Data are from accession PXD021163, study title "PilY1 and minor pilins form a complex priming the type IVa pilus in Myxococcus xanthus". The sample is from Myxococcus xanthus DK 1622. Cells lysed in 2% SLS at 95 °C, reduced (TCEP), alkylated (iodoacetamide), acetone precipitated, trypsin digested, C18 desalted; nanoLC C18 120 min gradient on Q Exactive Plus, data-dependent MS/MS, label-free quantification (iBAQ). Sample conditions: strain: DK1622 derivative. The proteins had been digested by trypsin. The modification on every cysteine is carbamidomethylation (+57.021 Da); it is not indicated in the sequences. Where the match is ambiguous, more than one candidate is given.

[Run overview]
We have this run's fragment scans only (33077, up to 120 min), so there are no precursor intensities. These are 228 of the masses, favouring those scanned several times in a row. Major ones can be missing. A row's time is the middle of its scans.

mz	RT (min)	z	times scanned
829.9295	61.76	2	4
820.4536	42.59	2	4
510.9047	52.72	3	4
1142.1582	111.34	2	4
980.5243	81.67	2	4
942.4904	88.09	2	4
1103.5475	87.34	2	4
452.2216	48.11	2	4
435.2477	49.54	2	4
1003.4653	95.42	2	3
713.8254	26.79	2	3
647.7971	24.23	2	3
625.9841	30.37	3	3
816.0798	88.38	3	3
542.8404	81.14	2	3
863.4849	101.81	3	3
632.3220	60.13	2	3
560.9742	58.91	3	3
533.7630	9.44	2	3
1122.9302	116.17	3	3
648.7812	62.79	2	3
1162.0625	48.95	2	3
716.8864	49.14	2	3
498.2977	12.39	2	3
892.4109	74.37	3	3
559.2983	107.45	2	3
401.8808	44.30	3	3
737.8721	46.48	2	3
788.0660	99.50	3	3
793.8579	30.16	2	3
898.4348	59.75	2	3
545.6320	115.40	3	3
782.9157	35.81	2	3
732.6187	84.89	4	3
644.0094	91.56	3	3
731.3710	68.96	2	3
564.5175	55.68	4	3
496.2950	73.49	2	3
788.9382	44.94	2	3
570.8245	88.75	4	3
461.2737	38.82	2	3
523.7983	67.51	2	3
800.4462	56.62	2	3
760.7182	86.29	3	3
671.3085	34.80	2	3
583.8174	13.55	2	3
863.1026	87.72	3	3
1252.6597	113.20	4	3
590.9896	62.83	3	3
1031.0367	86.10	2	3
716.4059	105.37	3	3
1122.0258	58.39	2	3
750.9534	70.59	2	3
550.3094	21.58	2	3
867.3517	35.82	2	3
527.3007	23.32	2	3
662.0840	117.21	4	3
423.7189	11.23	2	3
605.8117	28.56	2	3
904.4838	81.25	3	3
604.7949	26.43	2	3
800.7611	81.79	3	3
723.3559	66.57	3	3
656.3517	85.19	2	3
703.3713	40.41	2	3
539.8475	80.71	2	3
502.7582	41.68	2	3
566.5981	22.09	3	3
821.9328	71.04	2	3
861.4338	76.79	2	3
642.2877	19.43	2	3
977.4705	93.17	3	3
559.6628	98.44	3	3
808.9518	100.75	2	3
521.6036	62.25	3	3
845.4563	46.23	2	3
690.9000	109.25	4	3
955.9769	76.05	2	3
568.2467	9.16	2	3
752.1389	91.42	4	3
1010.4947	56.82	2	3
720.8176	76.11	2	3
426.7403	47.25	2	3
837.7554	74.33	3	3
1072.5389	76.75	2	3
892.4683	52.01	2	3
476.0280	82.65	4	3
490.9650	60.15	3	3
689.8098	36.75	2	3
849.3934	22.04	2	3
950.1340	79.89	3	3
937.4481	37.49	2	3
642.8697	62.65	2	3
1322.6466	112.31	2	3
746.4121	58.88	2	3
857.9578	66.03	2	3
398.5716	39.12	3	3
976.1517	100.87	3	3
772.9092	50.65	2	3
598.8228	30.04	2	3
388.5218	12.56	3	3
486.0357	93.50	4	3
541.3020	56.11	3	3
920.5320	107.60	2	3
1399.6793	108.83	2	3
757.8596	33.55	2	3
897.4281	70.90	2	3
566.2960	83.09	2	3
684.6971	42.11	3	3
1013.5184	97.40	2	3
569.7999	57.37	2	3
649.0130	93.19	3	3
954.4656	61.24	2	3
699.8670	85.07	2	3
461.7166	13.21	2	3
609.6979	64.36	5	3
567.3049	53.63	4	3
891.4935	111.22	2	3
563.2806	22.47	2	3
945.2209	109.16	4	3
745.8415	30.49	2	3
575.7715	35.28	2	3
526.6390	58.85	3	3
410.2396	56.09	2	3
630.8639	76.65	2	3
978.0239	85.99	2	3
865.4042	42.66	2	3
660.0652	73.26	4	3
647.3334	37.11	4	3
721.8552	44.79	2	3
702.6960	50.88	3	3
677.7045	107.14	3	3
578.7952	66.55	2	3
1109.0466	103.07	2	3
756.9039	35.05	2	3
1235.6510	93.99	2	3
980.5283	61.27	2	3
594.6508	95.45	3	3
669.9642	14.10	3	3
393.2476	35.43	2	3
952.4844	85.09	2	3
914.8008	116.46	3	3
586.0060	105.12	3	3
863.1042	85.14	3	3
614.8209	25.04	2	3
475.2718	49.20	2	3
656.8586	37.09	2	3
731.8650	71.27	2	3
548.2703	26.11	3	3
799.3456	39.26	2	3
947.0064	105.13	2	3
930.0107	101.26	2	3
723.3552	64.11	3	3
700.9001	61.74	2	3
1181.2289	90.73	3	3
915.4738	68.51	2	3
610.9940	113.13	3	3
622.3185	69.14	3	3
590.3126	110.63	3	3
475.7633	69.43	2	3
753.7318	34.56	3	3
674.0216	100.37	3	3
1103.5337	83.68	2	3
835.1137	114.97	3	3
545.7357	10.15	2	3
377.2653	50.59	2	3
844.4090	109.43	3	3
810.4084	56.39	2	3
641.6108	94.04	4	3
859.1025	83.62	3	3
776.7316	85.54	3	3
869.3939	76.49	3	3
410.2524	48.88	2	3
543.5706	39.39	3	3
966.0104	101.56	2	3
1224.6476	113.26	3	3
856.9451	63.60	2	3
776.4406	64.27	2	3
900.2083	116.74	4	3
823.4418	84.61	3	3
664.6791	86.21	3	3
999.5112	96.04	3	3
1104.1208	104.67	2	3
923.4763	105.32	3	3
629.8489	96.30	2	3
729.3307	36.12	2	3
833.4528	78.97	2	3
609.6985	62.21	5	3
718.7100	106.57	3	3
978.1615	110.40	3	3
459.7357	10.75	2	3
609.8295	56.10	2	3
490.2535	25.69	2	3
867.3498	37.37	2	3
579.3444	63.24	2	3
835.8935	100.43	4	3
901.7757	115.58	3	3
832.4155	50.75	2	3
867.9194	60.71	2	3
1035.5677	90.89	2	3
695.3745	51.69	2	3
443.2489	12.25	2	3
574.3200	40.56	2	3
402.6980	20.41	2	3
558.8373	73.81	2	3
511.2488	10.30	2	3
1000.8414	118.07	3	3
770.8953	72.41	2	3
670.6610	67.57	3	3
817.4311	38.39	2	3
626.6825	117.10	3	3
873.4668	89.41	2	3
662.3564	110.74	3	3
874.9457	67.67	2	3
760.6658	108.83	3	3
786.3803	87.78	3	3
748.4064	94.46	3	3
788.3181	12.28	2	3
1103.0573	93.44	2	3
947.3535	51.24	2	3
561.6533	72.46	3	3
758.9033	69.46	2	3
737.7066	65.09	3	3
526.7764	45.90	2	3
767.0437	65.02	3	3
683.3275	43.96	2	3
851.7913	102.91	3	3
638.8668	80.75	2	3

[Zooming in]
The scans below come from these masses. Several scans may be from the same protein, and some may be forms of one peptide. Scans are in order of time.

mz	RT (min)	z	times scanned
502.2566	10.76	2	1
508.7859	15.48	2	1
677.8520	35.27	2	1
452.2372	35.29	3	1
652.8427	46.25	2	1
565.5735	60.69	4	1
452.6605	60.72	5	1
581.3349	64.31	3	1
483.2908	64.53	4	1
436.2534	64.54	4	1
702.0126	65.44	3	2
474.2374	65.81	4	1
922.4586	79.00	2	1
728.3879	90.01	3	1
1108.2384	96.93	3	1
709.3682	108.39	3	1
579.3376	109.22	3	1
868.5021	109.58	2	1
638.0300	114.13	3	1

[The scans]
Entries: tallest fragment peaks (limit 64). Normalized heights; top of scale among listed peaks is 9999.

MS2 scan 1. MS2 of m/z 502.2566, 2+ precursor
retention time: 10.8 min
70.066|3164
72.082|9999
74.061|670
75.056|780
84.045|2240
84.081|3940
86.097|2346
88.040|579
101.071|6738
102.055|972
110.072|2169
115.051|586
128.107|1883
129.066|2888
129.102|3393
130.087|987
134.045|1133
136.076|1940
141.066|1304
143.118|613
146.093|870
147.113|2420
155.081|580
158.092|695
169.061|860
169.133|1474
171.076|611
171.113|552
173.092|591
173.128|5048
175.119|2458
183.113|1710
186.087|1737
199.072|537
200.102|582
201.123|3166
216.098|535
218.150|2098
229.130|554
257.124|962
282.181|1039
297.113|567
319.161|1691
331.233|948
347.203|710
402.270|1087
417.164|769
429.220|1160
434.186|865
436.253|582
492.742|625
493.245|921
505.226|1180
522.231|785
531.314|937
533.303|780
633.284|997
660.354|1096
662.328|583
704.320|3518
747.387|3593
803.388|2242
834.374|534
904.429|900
Matched peaks: 147.113: y1 +K, 218.150: y2 +A, 331.233: y3 +L, 402.270: y4 +A, 531.314: y5 +E, 660.354: y6 +E, 747.387: y7 +S, 129.066: b2 +AG, 257.124: b3 +Q, 129.102: y1-H2O, 130.087: y1-NH3, 201.123: y2-NH3, 429.220: y8-H2O 2+, 101.071: a2, 229.130: a3, 417.164: SEEA internal, 84.045: Imm-E-H2O, 84.081: Imm-K-NH3, 86.097: Imm-L/I, 102.055: Imm-E
Peptide call: AGQSEEALAK - 0.99
Looks chimeric with: VTVAQADGDK, charge 2, m/z 502.26; its peaks: 319.161: y3, 434.186: y4, 505.226: y5, 633.284: y6, 704.320: y7, 803.388: y8

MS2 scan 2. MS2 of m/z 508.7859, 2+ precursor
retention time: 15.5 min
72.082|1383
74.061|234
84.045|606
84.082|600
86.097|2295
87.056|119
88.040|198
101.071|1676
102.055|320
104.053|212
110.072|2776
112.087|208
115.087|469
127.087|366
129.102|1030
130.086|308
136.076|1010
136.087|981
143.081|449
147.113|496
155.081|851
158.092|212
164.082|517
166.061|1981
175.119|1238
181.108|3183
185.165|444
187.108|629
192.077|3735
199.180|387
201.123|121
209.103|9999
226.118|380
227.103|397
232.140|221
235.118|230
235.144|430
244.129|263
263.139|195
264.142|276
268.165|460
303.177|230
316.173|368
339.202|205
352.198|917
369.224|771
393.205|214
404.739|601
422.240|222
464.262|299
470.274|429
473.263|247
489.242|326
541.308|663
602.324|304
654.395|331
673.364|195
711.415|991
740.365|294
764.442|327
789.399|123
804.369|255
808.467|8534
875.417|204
Matched peaks: 175.119: y1 +R, 369.224: y3 +PP, 470.274: y4 +T, 541.308: y5 +A, 654.395: y6 +L, 711.415: y7 +G, 808.467: y8 +P, 404.739: y8 2+, 473.263: y9 2+ +H, 209.103: b2 +AH, 158.092: y1-NH3, 352.198: y3-NH3, 464.262: y9-H2O 2+, 181.108: a2, 127.087: PG-CO internal, 155.081: PG internal, 235.118: HP internal, 268.165: PGL internal, 339.202: PGLA internal, 74.061: Imm-T, 86.097: Imm-L/I, 110.072: Imm-H, 112.087: Imm-R-NH3
Peptide call: AHPGLATPPR - 0.99

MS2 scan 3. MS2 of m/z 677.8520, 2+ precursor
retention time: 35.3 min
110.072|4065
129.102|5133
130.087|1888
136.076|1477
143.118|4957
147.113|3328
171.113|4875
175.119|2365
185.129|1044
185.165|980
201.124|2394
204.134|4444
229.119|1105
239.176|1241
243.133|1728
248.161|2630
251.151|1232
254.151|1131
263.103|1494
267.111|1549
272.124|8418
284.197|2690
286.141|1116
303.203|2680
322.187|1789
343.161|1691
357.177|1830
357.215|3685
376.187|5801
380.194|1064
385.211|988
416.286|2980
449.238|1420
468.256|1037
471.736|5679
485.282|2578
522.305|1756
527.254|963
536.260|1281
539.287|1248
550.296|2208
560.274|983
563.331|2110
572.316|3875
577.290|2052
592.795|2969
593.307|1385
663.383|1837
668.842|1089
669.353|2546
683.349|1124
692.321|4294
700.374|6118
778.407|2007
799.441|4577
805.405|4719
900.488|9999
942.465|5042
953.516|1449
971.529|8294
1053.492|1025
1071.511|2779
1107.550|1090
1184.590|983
Matched peaks: 147.113: y1 +K, 248.161: y2 +T, 449.238: y4 +SN, 577.290: y5 +Q, 692.321: y6 +D, 805.405: y7 +L, 942.465: y8 +H, 471.736: y8 2+, 1071.511: y9 +E, 536.260: y9 2+, 1184.590: y10 +L, 592.795: y10 2+, 171.113: b2 +GL, 284.197: b3 +L, 550.296: b5 +EH, 663.383: b6 +L, 778.407: b7 +D, 1107.550: b10 +QSN, 129.102: y1-H2O, 130.087: y1-NH3, 1053.492: y9-H2O, 527.254: y9-H2O 2+, 143.118: a2, 522.305: a5, 668.842: parent-H2O 2+, 357.177: LDQ internal, 380.194: LEH internal, 110.072: Imm-H
Peptide call: GLLEHLDQSNTK - 0.99
Looks chimeric with: VGDIATVQSPGGVR, charge 2, m/z 678.37; its peaks: 175.119: y1, 272.124: b3, 385.211: b4, 485.282: y5, 572.316: y6, 700.374: y7, 799.441: y8, 900.488: y9, 971.529: y10

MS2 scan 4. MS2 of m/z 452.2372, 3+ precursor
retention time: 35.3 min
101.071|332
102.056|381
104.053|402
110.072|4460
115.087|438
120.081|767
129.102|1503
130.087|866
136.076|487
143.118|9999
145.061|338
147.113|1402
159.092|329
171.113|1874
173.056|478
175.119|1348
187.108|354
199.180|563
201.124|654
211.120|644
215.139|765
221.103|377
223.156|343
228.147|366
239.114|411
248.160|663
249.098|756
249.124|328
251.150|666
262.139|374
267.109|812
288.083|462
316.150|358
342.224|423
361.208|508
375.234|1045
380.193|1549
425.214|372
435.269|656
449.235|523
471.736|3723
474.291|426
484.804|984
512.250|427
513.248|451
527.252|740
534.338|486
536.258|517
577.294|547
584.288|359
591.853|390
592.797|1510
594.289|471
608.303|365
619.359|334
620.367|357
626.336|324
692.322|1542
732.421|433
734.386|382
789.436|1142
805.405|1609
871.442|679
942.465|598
The same neutral mass as scan 3, at another charge and at about the same time. The peaks in common include scan 3's y4, y5, y6, y7, y8, y8 2+, y9 2+ and y10 2+.
Matched peaks: 147.113: y1 +K, 248.160: y2 +T, 449.235: y4 +SN, 577.294: y5 +Q, 692.322: y6 +D, 805.405: y7 +L, 942.465: y8 +H, 471.736: y8 2+, 536.258: y9 2+ +E, 592.797: y10 2+ +L, 171.113: b2 +GL, 129.102: y1-H2O, 130.087: y1-NH3, 527.252: y9-H2O 2+, 584.288: y10-NH3 2+, 143.118: a2, 223.156: HL-CO internal, 239.114: EH-CO internal, 249.098: EH-H2O internal, 251.150: HL internal, 267.109: EH internal, 380.193: LEH internal, 101.071: Imm-Q, 102.056: Imm-E, 110.072: Imm-H
Peptide call: GLLEHLDQSNTK - 0.99

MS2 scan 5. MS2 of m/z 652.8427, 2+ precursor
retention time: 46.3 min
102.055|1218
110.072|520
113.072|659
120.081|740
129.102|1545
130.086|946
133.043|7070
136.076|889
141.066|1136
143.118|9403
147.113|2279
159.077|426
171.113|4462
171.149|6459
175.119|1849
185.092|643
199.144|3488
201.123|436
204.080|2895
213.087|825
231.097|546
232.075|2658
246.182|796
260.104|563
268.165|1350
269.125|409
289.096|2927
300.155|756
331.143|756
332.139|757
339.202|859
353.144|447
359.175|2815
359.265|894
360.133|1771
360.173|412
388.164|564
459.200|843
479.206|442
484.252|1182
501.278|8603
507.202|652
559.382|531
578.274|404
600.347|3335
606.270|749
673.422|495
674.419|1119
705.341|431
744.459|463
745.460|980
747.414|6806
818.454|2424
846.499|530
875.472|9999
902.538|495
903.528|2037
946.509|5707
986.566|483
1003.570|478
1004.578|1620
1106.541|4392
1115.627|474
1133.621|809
Matched peaks: 175.119: y1 +R, 501.278: y5, 600.347: y6 +V, 747.414: y7 +F, 818.454: y8 +A, 875.472: y9 +G, 946.509: y10 +A, 1106.541: y11 +C, 199.144: b2 +VV, 359.175: b3 +C, 705.341: b7, 484.252: y5-NH3, 171.149: a2, 141.066: AS-H2O internal, 159.077: AS internal, 204.080: CA-CO internal, 232.075: CA internal, 268.165: VPA internal, 289.096: CAG internal, 331.143: VCA internal, 360.133: CAGA internal, 388.164: VCAG internal, 120.081: Imm-F, 133.043: Imm-C(cam)
Peptide call: VVCAGAFVPASAR - 0.99
Looks chimeric with: GIETGTANSILVK, charge 2, m/z 651.87; its peaks: 147.113: y1, 171.113: b2, 246.182: y2, 300.155: b3, 359.265: y3, 559.382: y5, 673.422: y6, 744.459: y7

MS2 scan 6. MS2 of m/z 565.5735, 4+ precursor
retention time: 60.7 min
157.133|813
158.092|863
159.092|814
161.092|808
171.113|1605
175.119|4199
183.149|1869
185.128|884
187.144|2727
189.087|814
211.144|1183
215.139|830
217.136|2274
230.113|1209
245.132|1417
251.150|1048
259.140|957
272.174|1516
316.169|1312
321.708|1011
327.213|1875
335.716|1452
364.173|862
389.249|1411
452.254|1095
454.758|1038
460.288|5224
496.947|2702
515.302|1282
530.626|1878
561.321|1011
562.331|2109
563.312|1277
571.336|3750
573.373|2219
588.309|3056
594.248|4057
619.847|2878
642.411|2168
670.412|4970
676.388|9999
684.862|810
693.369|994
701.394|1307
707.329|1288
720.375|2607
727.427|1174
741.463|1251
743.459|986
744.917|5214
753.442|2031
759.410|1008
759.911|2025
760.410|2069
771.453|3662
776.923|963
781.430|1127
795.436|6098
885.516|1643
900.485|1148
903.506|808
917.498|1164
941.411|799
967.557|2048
Matched peaks: 175.119: y1 +R, 389.249: y3 +LT, 460.288: y4 +A, 573.373: y5 +L, 335.716: y6 2+ +P, 741.463: y7 +A, 967.557: y9 +PE, 562.331: y10 2+ +R, 619.847: y11 2+ +D, 676.388: y12 2+ +L, 744.917: y13 2+ +H, 496.947: y13 3+, 171.113: b2 +GL, 327.213: b3 +R, 571.336: b5 +PF, 771.453: b7 +VT, 454.758: b8 2+ +H, 759.911: b13 2+, 795.436: b14 2+ +A, 530.626: b14 3+, 158.092: y1-NH3, 259.140: y2-NH3, 753.442: b7-H2O, 743.459: a7, 561.321: parent-NH3 4+, 157.133: LA-CO internal, 183.149: PL-CO internal, 185.128: LA internal, 187.144: LT-CO internal, 211.144: PL internal, 215.139: LT internal, 251.150: HL internal, 760.410: b13 2+ isotope
Peptide call: GLRPFVTHLDRPEAPLALTR - 0.99
Looks chimeric with: MIALLPTSGAR, charge 2, m/z 565.32; its peaks: 245.132: b2, 316.169: b3, 588.309: y6, 701.394: y7, 885.516: y9

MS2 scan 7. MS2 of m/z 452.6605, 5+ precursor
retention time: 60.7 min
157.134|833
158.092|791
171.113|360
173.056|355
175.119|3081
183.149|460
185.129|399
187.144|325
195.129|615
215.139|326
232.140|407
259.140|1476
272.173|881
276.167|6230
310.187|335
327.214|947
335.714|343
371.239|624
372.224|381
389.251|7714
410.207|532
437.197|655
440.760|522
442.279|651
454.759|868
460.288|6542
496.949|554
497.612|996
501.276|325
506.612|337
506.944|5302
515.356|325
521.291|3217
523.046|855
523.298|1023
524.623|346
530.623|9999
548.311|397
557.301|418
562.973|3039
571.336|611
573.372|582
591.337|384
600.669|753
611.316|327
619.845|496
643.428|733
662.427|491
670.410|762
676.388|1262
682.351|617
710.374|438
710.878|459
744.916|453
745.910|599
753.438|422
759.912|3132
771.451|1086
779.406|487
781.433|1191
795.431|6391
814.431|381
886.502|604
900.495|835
Same neutral mass as scan 6, in a different charge state and at about the same time. The peaks in common include that scan's y3, y4, y5, y6 2+, y11 2+, y12 2+, y13 2+ and y13 3+.
Matched peaks: 175.119: y1 +R, 276.167: y2 +T, 389.251: y3 +L, 195.129: y3 2+, 460.288: y4 +A, 573.372: y5 +L, 335.714: y6 2+ +P, 619.845: y11 2+, 676.388: y12 2+ +L, 744.916: y13 2+ +H, 496.949: y13 3+, 171.113: b2 +GL, 327.214: b3 +R, 571.336: b5 +PF, 670.410: b6 +V, 771.451: b7 +T, 454.759: b8 2+ +H, 759.912: b13 2+, 506.944: b13 3+, 795.431: b14 2+ +A, 530.623: b14 3+, 562.973: b15 3+ +P, 900.495: b16 2+ +L, 600.669: b16 3+, 158.092: y1-NH3, 259.140: y2-NH3, 371.239: y3-H2O, 372.224: y3-NH3, 442.279: y4-H2O, 310.187: b3-NH3, 753.438: b7-H2O, 157.134: LA-CO internal, 185.129: LA internal, 187.144: LT-CO internal, 215.139: LT internal
Peptide call: GLRPFVTHLDRPEAPLALTR - 0.99

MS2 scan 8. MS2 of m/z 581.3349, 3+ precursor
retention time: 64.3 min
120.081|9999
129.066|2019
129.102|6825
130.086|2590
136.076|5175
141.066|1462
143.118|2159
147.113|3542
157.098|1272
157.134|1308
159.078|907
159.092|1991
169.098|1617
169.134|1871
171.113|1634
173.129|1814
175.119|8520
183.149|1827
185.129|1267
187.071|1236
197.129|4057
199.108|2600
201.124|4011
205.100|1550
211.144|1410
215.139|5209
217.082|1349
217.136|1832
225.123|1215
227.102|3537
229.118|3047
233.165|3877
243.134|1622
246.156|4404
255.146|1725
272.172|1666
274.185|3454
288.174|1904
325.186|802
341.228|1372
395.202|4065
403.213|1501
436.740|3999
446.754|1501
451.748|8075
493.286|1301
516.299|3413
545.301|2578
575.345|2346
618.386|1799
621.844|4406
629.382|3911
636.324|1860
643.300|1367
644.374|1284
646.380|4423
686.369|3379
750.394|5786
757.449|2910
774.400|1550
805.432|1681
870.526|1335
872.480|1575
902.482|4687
Matched peaks: 175.119: y1 +R, 272.172: y2 +P, 403.213: y3 +M, 516.299: y4 +L, 629.382: y5 +L, 757.449: y6 +Q, 870.526: y7 +L, 185.129: b2 +AL, 341.228: b3 +R, 575.345: b5 +PH, 288.174: b5 2+, 646.380: b6 +A, 872.480: b8 +PE, 436.740: b8 2+, 493.286: b9 2+ +L, 255.146: y2-NH3, 157.134: a2, 618.386: a6
Peptide call: ALRPHAPELQLLMPR - 0.99

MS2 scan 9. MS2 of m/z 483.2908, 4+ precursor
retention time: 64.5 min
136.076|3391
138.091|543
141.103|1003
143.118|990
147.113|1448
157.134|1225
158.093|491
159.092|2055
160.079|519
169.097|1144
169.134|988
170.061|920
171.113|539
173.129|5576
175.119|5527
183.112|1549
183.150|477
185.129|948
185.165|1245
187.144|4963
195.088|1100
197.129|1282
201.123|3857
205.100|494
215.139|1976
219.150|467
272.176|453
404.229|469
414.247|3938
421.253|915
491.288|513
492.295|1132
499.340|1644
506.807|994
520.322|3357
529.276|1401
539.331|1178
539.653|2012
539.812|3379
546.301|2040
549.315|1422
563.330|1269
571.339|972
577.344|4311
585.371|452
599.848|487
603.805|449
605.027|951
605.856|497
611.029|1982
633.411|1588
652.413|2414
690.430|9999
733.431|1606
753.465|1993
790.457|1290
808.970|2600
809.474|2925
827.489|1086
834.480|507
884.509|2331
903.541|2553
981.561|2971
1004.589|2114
Matched peaks: 175.119: y1 +R, 421.253: y3 +FV, 520.322: y4 +V, 633.411: y5 +I, 690.430: y6 +G, 827.489: y7 +H, 414.247: y7 2+, 884.509: y8 +G, 981.561: y9 +P, 491.288: y9 2+, 539.812: y10 2+ +P, 808.970: y15 2+, 539.653: y15 3+, 577.344: y16 3+ +L, 611.029: y17 3+ +T, 201.123: b2 +VT, 158.093: y1-NH3, 404.229: y3-NH3, 183.112: b2-H2O, 173.129: a2, 141.103: PA-CO internal, 143.118: GI-CO internal, 169.097: PA internal, 171.113: GI internal, 187.144: TL-CO internal, 195.088: GH internal, 197.129: TL-H2O internal, 215.139: TL internal, 809.474: y15 2+ isotope
Peptide call: VTLTLRPAPPGHGIVFVR - 0.99

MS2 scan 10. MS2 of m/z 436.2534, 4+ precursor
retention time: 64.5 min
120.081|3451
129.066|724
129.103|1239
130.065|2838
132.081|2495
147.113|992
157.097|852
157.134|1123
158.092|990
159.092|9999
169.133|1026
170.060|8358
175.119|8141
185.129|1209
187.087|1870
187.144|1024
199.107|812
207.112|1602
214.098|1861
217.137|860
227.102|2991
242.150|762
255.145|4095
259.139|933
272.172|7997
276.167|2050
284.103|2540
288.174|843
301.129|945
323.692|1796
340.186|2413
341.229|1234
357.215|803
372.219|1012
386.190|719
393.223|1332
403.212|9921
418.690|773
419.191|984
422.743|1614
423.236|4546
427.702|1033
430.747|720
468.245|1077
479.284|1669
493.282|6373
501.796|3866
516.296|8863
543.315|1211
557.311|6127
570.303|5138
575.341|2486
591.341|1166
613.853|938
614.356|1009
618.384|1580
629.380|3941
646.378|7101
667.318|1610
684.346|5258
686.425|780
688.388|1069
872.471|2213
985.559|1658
The same neutral mass as scan 8, at another charge and at about the same time. The peaks in common include scan 8's b6, b8, b9 2+, y1, y2, y3, y4 and y5.
Matched peaks: 175.119: y1 +R, 272.172: y2 +P, 403.212: y3 +M, 516.296: y4 +L, 629.380: y5 +L, 185.129: b2 +AL, 341.229: b3 +R, 575.341: b5 +PH, 288.174: b5 2+, 646.378: b6 +A, 323.692: b6 2+, 372.219: b7 2+ +P, 872.471: b8 +E, 985.559: b9 +L, 493.282: b9 2+, 557.311: b10 2+ +Q, 613.853: b11 2+ +L, 158.092: y1-NH3, 255.145: y2-NH3, 157.134: a2, 618.384: a6, 199.107: PE-CO internal, 227.102: PE internal, 242.150: LQ internal, 340.186: PEL internal, 468.245: PELQ internal, 614.356: b11 2+ isotope
Peptide call: ALRPHAPELQLLMPR - 0.99

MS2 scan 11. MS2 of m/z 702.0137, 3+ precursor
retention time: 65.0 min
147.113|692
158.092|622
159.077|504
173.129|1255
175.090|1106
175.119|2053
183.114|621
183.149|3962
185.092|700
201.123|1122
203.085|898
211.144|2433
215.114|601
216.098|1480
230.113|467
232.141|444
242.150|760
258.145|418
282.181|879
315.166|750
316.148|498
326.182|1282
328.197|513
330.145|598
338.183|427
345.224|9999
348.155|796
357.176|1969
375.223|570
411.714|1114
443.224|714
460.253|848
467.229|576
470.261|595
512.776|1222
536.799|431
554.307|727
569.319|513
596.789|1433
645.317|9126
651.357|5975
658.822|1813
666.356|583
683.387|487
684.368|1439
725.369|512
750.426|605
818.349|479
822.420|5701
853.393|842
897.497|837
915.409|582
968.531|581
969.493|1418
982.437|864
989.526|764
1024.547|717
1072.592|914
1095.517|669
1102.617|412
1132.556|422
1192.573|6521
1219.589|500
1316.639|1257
Matched peaks: 175.119: y1 +R, 345.224: y3 +GL, 725.369: y7, 822.420: y8 +P, 411.714: y8 2+, 969.493: y9 +F, 1132.556: y10 +Y, 1219.589: y11 +S, 1316.639: y12 +P, 658.822: y12 2+, 203.085: b2 +AM, 158.092: y1-NH3, 328.197: y3-NH3, 175.090: a2, 315.166: SQV internal, 330.145: PSY-H2O internal, 348.155: PSY internal
Peptide call: AMSQVLSAPSYFPGGHEGLR - 0.90
Looks chimeric with: SLDAGGKPVQALAFVPPANPR, charge 3, m/z 702.39; its peaks: 201.123: b2, 316.148: b3, 554.307: y5, 651.357: y6, 750.426: y7, 897.497: y8, 968.531: y9, 1024.547: b11

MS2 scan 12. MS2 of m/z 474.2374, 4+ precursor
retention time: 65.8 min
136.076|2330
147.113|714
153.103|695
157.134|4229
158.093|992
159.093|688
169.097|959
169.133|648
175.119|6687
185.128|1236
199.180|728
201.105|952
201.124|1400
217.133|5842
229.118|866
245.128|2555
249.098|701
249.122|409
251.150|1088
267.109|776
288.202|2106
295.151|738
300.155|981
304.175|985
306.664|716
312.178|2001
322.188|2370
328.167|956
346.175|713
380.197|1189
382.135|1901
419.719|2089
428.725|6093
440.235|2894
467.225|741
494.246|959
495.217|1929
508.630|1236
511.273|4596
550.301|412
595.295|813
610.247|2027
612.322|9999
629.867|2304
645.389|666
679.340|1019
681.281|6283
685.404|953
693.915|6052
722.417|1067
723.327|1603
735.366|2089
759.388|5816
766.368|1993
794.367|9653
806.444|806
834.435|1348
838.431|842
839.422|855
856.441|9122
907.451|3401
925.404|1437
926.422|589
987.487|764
Matched peaks: 175.119: y1 +R, 312.178: y2 +H, 440.235: y3 +Q, 511.273: y4 +A, 612.322: y5 +T, 306.664: y5 2+, 759.388: y6 +F, 380.197: y6 2+, 856.441: y7 +P, 428.725: y7 2+, 987.487: y8 +M, 494.246: y8 2+, 229.118: b2 +ID, 495.217: b4 +EH, 723.327: b6 +LD, 794.367: b7 +A, 907.451: b8 +L, 158.093: y1-NH3, 295.151: y2-NH3, 595.295: y5-NH3, 838.431: y7-H2O, 839.422: y7-NH3, 419.719: y7-H2O 2+, 201.124: a2, 467.225: a4, 766.368: a7, 157.134: AL-CO internal, 185.128: AL internal, 217.133: PF-CO internal, 245.128: PF internal, 249.098: EH-H2O internal, 249.122: FT internal, 251.150: HL internal, 267.109: EH internal, 300.155: LDA internal, 328.167: PFT-H2O internal, 346.175: PFT internal, 382.135: DEH internal
Peptide call: IDEHLDALMPFTAQHR - 0.99

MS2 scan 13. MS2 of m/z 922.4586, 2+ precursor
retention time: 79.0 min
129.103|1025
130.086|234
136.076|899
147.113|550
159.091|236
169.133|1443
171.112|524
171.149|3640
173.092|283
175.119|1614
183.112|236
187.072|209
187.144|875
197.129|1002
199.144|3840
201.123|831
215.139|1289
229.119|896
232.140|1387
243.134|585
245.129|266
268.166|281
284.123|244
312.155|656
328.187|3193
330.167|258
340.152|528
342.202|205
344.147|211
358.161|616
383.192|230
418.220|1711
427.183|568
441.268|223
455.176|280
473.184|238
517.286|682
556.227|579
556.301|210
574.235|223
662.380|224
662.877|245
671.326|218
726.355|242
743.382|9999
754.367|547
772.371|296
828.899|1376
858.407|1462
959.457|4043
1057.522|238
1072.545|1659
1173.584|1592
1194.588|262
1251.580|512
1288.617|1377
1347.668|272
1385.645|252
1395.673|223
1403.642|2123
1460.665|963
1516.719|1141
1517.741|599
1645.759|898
Matched peaks: 175.119: y1 +R, 232.140: y2 +G, 418.220: y3 +W, 517.286: y4 +V, 743.382: y6 +PE, 858.407: y7 +D, 959.457: y8 +T, 1072.545: y9 +I, 1173.584: y10 +T, 1288.617: y11 +D, 1403.642: y12 +D, 1516.719: y13 +L, 1645.759: y14 +E, 199.144: b2 +VV, 328.187: b3 +E, 441.268: b4 +L, 556.301: b5 +D, 671.326: b6 +D, 772.371: b7 +T, 726.355: y6-NH3, 1385.645: y12-H2O, 754.367: b7-H2O, 171.149: a2, 187.144: TI-CO internal, 197.129: TI-H2O internal, 201.123: VE-CO internal, 215.139: TI internal, 229.119: VE internal, 243.134: EL internal, 312.155: DTI-H2O internal, 330.167: DTI internal, 340.152: ELD-H2O internal, 342.202: VEL internal, 344.147: LDD internal, 358.161: ELD internal, 473.184: ELDD internal, 159.091: Imm-W
Peptide call: VVELDDTITDPEVWGR - 0.99

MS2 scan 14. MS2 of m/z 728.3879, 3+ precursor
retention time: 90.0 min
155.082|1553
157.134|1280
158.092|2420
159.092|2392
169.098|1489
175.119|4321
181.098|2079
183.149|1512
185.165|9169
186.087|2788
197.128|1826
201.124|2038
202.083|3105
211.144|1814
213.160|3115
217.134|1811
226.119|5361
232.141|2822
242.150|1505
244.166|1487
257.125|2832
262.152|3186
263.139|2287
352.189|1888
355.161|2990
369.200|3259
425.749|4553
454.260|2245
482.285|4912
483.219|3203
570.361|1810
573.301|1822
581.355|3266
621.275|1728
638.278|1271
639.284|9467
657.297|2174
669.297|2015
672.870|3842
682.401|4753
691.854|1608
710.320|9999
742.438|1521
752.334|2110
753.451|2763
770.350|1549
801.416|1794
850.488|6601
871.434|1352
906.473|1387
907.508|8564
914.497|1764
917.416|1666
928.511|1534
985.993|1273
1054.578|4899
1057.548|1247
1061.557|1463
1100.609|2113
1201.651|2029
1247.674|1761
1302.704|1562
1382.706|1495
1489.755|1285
Matched peaks: 175.119: y1 +R, 232.141: y2 +G, 369.200: y3 +H, 482.285: y4 +L, 581.355: y5 +V, 682.401: y6 +T, 850.488: y8 +PA, 425.749: y8 2+, 907.508: y9 +G, 454.260: y9 2+, 1054.578: y10 +F, 1201.651: y11 +F, 1302.704: y12 +T, 985.993: y17 2+, 213.160: b2 +LV, 158.092: y1-NH3, 185.165: a2, 155.082: GP internal, 169.098: PA internal, 197.128: VP internal, 201.124: TV internal, 226.119: PQ internal, 355.161: PQE internal, 483.219: PQEQ internal, 669.297: PQEQW internal, 770.350: PQEQWT internal, 159.092: Imm-W
Peptide call: LVPQEQWTFFGPATVLHGR - 0.99

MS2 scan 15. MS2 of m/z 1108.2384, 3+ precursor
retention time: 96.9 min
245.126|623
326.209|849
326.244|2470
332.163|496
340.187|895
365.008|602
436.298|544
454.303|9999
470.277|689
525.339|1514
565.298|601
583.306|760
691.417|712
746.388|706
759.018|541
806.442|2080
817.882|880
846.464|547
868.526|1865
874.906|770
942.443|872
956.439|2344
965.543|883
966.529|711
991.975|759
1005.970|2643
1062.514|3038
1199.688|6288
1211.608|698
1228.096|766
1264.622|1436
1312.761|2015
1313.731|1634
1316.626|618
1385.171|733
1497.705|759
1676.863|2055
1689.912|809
Matched peaks: 454.303: y4, 525.339: y5 +A, 868.526: y8 +PFV, 1199.688: y11 +PYA, 1312.761: y12 +L, 1385.171: y26 2+, 326.244: b3 +VLL, 691.417: b6 +VEH, 806.442: b7 +D, 1497.705: b14, 817.882: b15 2+ +H, 874.906: b17 2+ +GG, 956.439: b18 2+ +Y, 1005.970: b19 2+ +V, 1062.514: b20 2+ +L, 1228.096: b23 2+ +PYA, 245.126: PF internal, 332.163: PYA internal
Peptide call: VLLVEHDGMGPGYEHGGYVLPYAPFVAPPLK - 0.90

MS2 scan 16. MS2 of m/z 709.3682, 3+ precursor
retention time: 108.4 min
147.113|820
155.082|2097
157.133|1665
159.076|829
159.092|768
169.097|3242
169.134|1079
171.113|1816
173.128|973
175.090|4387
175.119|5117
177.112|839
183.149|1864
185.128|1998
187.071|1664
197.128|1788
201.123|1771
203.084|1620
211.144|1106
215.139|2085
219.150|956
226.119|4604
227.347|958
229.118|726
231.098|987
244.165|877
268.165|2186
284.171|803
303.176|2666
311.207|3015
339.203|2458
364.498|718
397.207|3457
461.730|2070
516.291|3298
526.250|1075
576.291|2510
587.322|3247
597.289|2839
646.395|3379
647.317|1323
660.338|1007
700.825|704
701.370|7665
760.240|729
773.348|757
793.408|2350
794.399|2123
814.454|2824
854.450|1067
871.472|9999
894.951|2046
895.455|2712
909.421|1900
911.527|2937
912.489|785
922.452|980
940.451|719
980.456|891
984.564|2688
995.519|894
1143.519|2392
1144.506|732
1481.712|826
Matched peaks: 175.119: y1 +R, 303.176: y2 +Q, 516.291: y4 +NV, 587.322: y5 +A, 701.370: y6 +N, 814.454: y7 +L, 871.472: y8 +G, 984.564: y9 +L, 203.084: b2 +AM, 854.450: y8-NH3, 175.090: a2, 268.165: PAV internal, 397.207: PAVE internal, 526.250: PAVEE internal, 597.289: PAVEEA internal
Peptide call: AMPAVEEALTELGLNANVQR - 0.90

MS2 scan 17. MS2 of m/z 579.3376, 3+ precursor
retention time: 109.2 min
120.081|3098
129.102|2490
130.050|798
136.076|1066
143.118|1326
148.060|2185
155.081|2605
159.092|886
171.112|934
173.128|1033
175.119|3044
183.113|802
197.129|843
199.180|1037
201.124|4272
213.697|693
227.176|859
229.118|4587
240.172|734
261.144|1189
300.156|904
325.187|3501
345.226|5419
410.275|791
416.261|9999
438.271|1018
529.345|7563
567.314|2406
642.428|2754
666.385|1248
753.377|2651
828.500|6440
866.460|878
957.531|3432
Matched peaks: 175.119: y1 +R, 345.226: y3 +GI, 416.261: y4 +A, 529.345: y5 +L, 642.428: y6 +L, 828.500: y8 +GE, 957.531: y9 +E, 229.118: b2 +EV, 666.385: b7, 201.124: a2, 143.118: GL-CO internal, 155.081: PG internal, 171.112: GL internal, 199.180: LL-CO internal, 227.176: LL internal, 300.156: GLE internal, 325.187: PGLG internal, 438.271: PGLGL internal, 567.314: PGLGLE internal
Peptide call: EVLPGLGLEGELLAGIR - 0.99

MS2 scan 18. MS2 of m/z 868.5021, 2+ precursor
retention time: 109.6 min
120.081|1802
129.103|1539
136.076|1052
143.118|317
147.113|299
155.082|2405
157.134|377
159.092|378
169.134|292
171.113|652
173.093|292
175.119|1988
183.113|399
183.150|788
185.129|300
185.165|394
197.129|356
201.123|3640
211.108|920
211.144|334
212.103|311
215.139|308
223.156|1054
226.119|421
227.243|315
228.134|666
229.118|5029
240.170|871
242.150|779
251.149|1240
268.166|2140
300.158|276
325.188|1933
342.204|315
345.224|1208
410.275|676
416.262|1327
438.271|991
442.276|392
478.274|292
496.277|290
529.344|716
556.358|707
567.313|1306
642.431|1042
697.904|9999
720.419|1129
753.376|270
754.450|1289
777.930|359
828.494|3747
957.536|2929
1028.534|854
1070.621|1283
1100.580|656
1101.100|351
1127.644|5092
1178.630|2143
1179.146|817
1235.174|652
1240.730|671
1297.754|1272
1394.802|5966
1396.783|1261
The same neutral mass as scan 17, at another charge and at about the same time. The peaks in common include scan 17's b2, y1, y3, y4, y5, y6, y8 and y9.
Matched peaks: 175.119: y1 +R, 345.224: y3 +GI, 416.262: y4 +A, 529.344: y5 +L, 642.431: y6 +L, 828.494: y8 +GE, 957.536: y9 +E, 1070.621: y10 +L, 1127.644: y11 +G, 1240.730: y12 +L, 1297.754: y13 +G, 1394.802: y14 +P, 697.904: y14 2+, 754.450: y15 2+ +L, 229.118: b2 +EV, 342.204: b3 +L, 496.277: b5 +PG, 211.108: b2-H2O, 201.123: a2, 143.118: GL-CO internal, 155.082: PG internal, 157.134: LA-CO internal, 171.113: GL internal, 183.150: LP-CO internal, 185.129: LA internal, 211.144: LP internal, 228.134: GLG internal, 242.150: LAG internal, 268.166: LPG internal, 300.158: GLE internal, 325.188: PGLG internal, 438.271: PGLGL internal, 567.313: PGLGLE internal
Peptide call: EVLPGLGLEGELLAGIR - 0.99

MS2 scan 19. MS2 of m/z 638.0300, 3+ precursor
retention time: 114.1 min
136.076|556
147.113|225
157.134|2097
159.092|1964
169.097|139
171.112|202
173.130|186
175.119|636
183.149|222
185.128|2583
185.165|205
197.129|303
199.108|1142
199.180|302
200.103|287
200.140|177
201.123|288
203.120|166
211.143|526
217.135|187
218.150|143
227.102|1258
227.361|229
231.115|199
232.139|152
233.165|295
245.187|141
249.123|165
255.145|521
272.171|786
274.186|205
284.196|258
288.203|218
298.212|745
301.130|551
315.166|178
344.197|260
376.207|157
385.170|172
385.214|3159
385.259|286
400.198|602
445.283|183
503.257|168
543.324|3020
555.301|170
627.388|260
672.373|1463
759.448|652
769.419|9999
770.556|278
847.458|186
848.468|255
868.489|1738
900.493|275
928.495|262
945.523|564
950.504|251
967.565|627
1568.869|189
Matched peaks: 175.119: y1 +R, 272.171: y2 +P, 385.259: y3 +L, 543.324: y5 +SA, 672.373: y6 +E, 769.419: y7 +P, 385.214: y7 2+, 868.489: y8 +V, 967.565: y9 +V, 185.128: b2 +AL, 298.212: b3 +L, 445.283: b4 +F, 759.448: b7 +TVN, 945.523: b8 +W, 255.145: y2-NH3, 376.207: y7-H2O 2+, 627.388: b6-H2O, 928.495: b8-NH3, 157.134: a2, 173.130: TV-CO internal, 183.149: LP-CO internal, 197.129: VP internal, 199.108: PE-CO internal, 201.123: TV internal, 211.143: LP internal, 227.102: PE internal, 231.115: FT-H2O internal, 249.123: FT internal, 301.130: NW internal, 315.166: TVN internal, 385.170: PESA internal, 400.198: VNW internal, 159.092: Imm-W
Peptide call: ALLFTVNWVVPESALPR - 0.99

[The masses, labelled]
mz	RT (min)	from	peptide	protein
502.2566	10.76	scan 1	AGQSEEALAK	nitrite reductase (cytochrome; ammonia-forming) (Q1DA92)
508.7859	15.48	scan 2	AHPGLATPPR	Desaturase (Q1D8W0)
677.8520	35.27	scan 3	GLLEHLDQSNTK	Desaturase (Q1D8W0)
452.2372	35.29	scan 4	GLLEHLDQSNTK	Desaturase (Q1D8W0)
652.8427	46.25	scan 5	VVCAGAFVPASAR	Desaturase (Q1D8W0)
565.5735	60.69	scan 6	GLRPFVTHLDRPEAPLALTR	Desaturase (Q1D8W0)
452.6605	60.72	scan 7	GLRPFVTHLDRPEAPLALTR	Desaturase (Q1D8W0)
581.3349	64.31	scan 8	ALRPHAPELQLLMPR	Desaturase (Q1D8W0)
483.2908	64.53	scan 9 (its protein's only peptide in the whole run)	VTLTLRPAPPGHGIVFVR	lpxC (rests on one peptide)
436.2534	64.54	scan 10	ALRPHAPELQLLMPR	Desaturase (Q1D8W0)
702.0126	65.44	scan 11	AMSQVLSAPSYFPGGHEGLR	Desaturase (Q1D8W0)
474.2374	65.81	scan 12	IDEHLDALMPFTAQHR	Desaturase (Q1D8W0)
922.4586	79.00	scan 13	VVELDDTITDPEVWGR	nitrite reductase (cytochrome; ammonia-forming) (Q1DA92)
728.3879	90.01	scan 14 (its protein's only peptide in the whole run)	LVPQEQWTFFGPATVLHGR	nth (rests on one peptide)
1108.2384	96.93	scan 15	VLLVEHDGMGPGYEHGGYVLPYAPFVAPPLK	Desaturase (Q1D8W0)
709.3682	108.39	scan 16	AMPAVEEALTELGLNANVQR	Desaturase (Q1D8W0)
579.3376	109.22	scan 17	EVLPGLGLEGELLAGIR	Desaturase (Q1D8W0)
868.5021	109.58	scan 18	EVLPGLGLEGELLAGIR	Desaturase (Q1D8W0)
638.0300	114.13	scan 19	ALLFTVNWVVPESALPR	Desaturase (Q1D8W0)

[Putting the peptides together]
- Scans 1 and 13: 2 peptides of nitrite reductase (cytochrome; ammonia-forming) (MXAN_2209, Q1DA92). These scans cover residues 51-66 and 401-410 of its 494 residues.
- Scans 2, 3, 4, 5, 6, 7, 8, 10, 11, 12, 15, 16, 17, 18 and 19: 11 peptides of Desaturase (MXAN_2696, Q1D8W0). These scans cover residues 61-126, 194-203, 216-255, 328-356, 400-412, 426-441 and 493-509 of its 526 residues.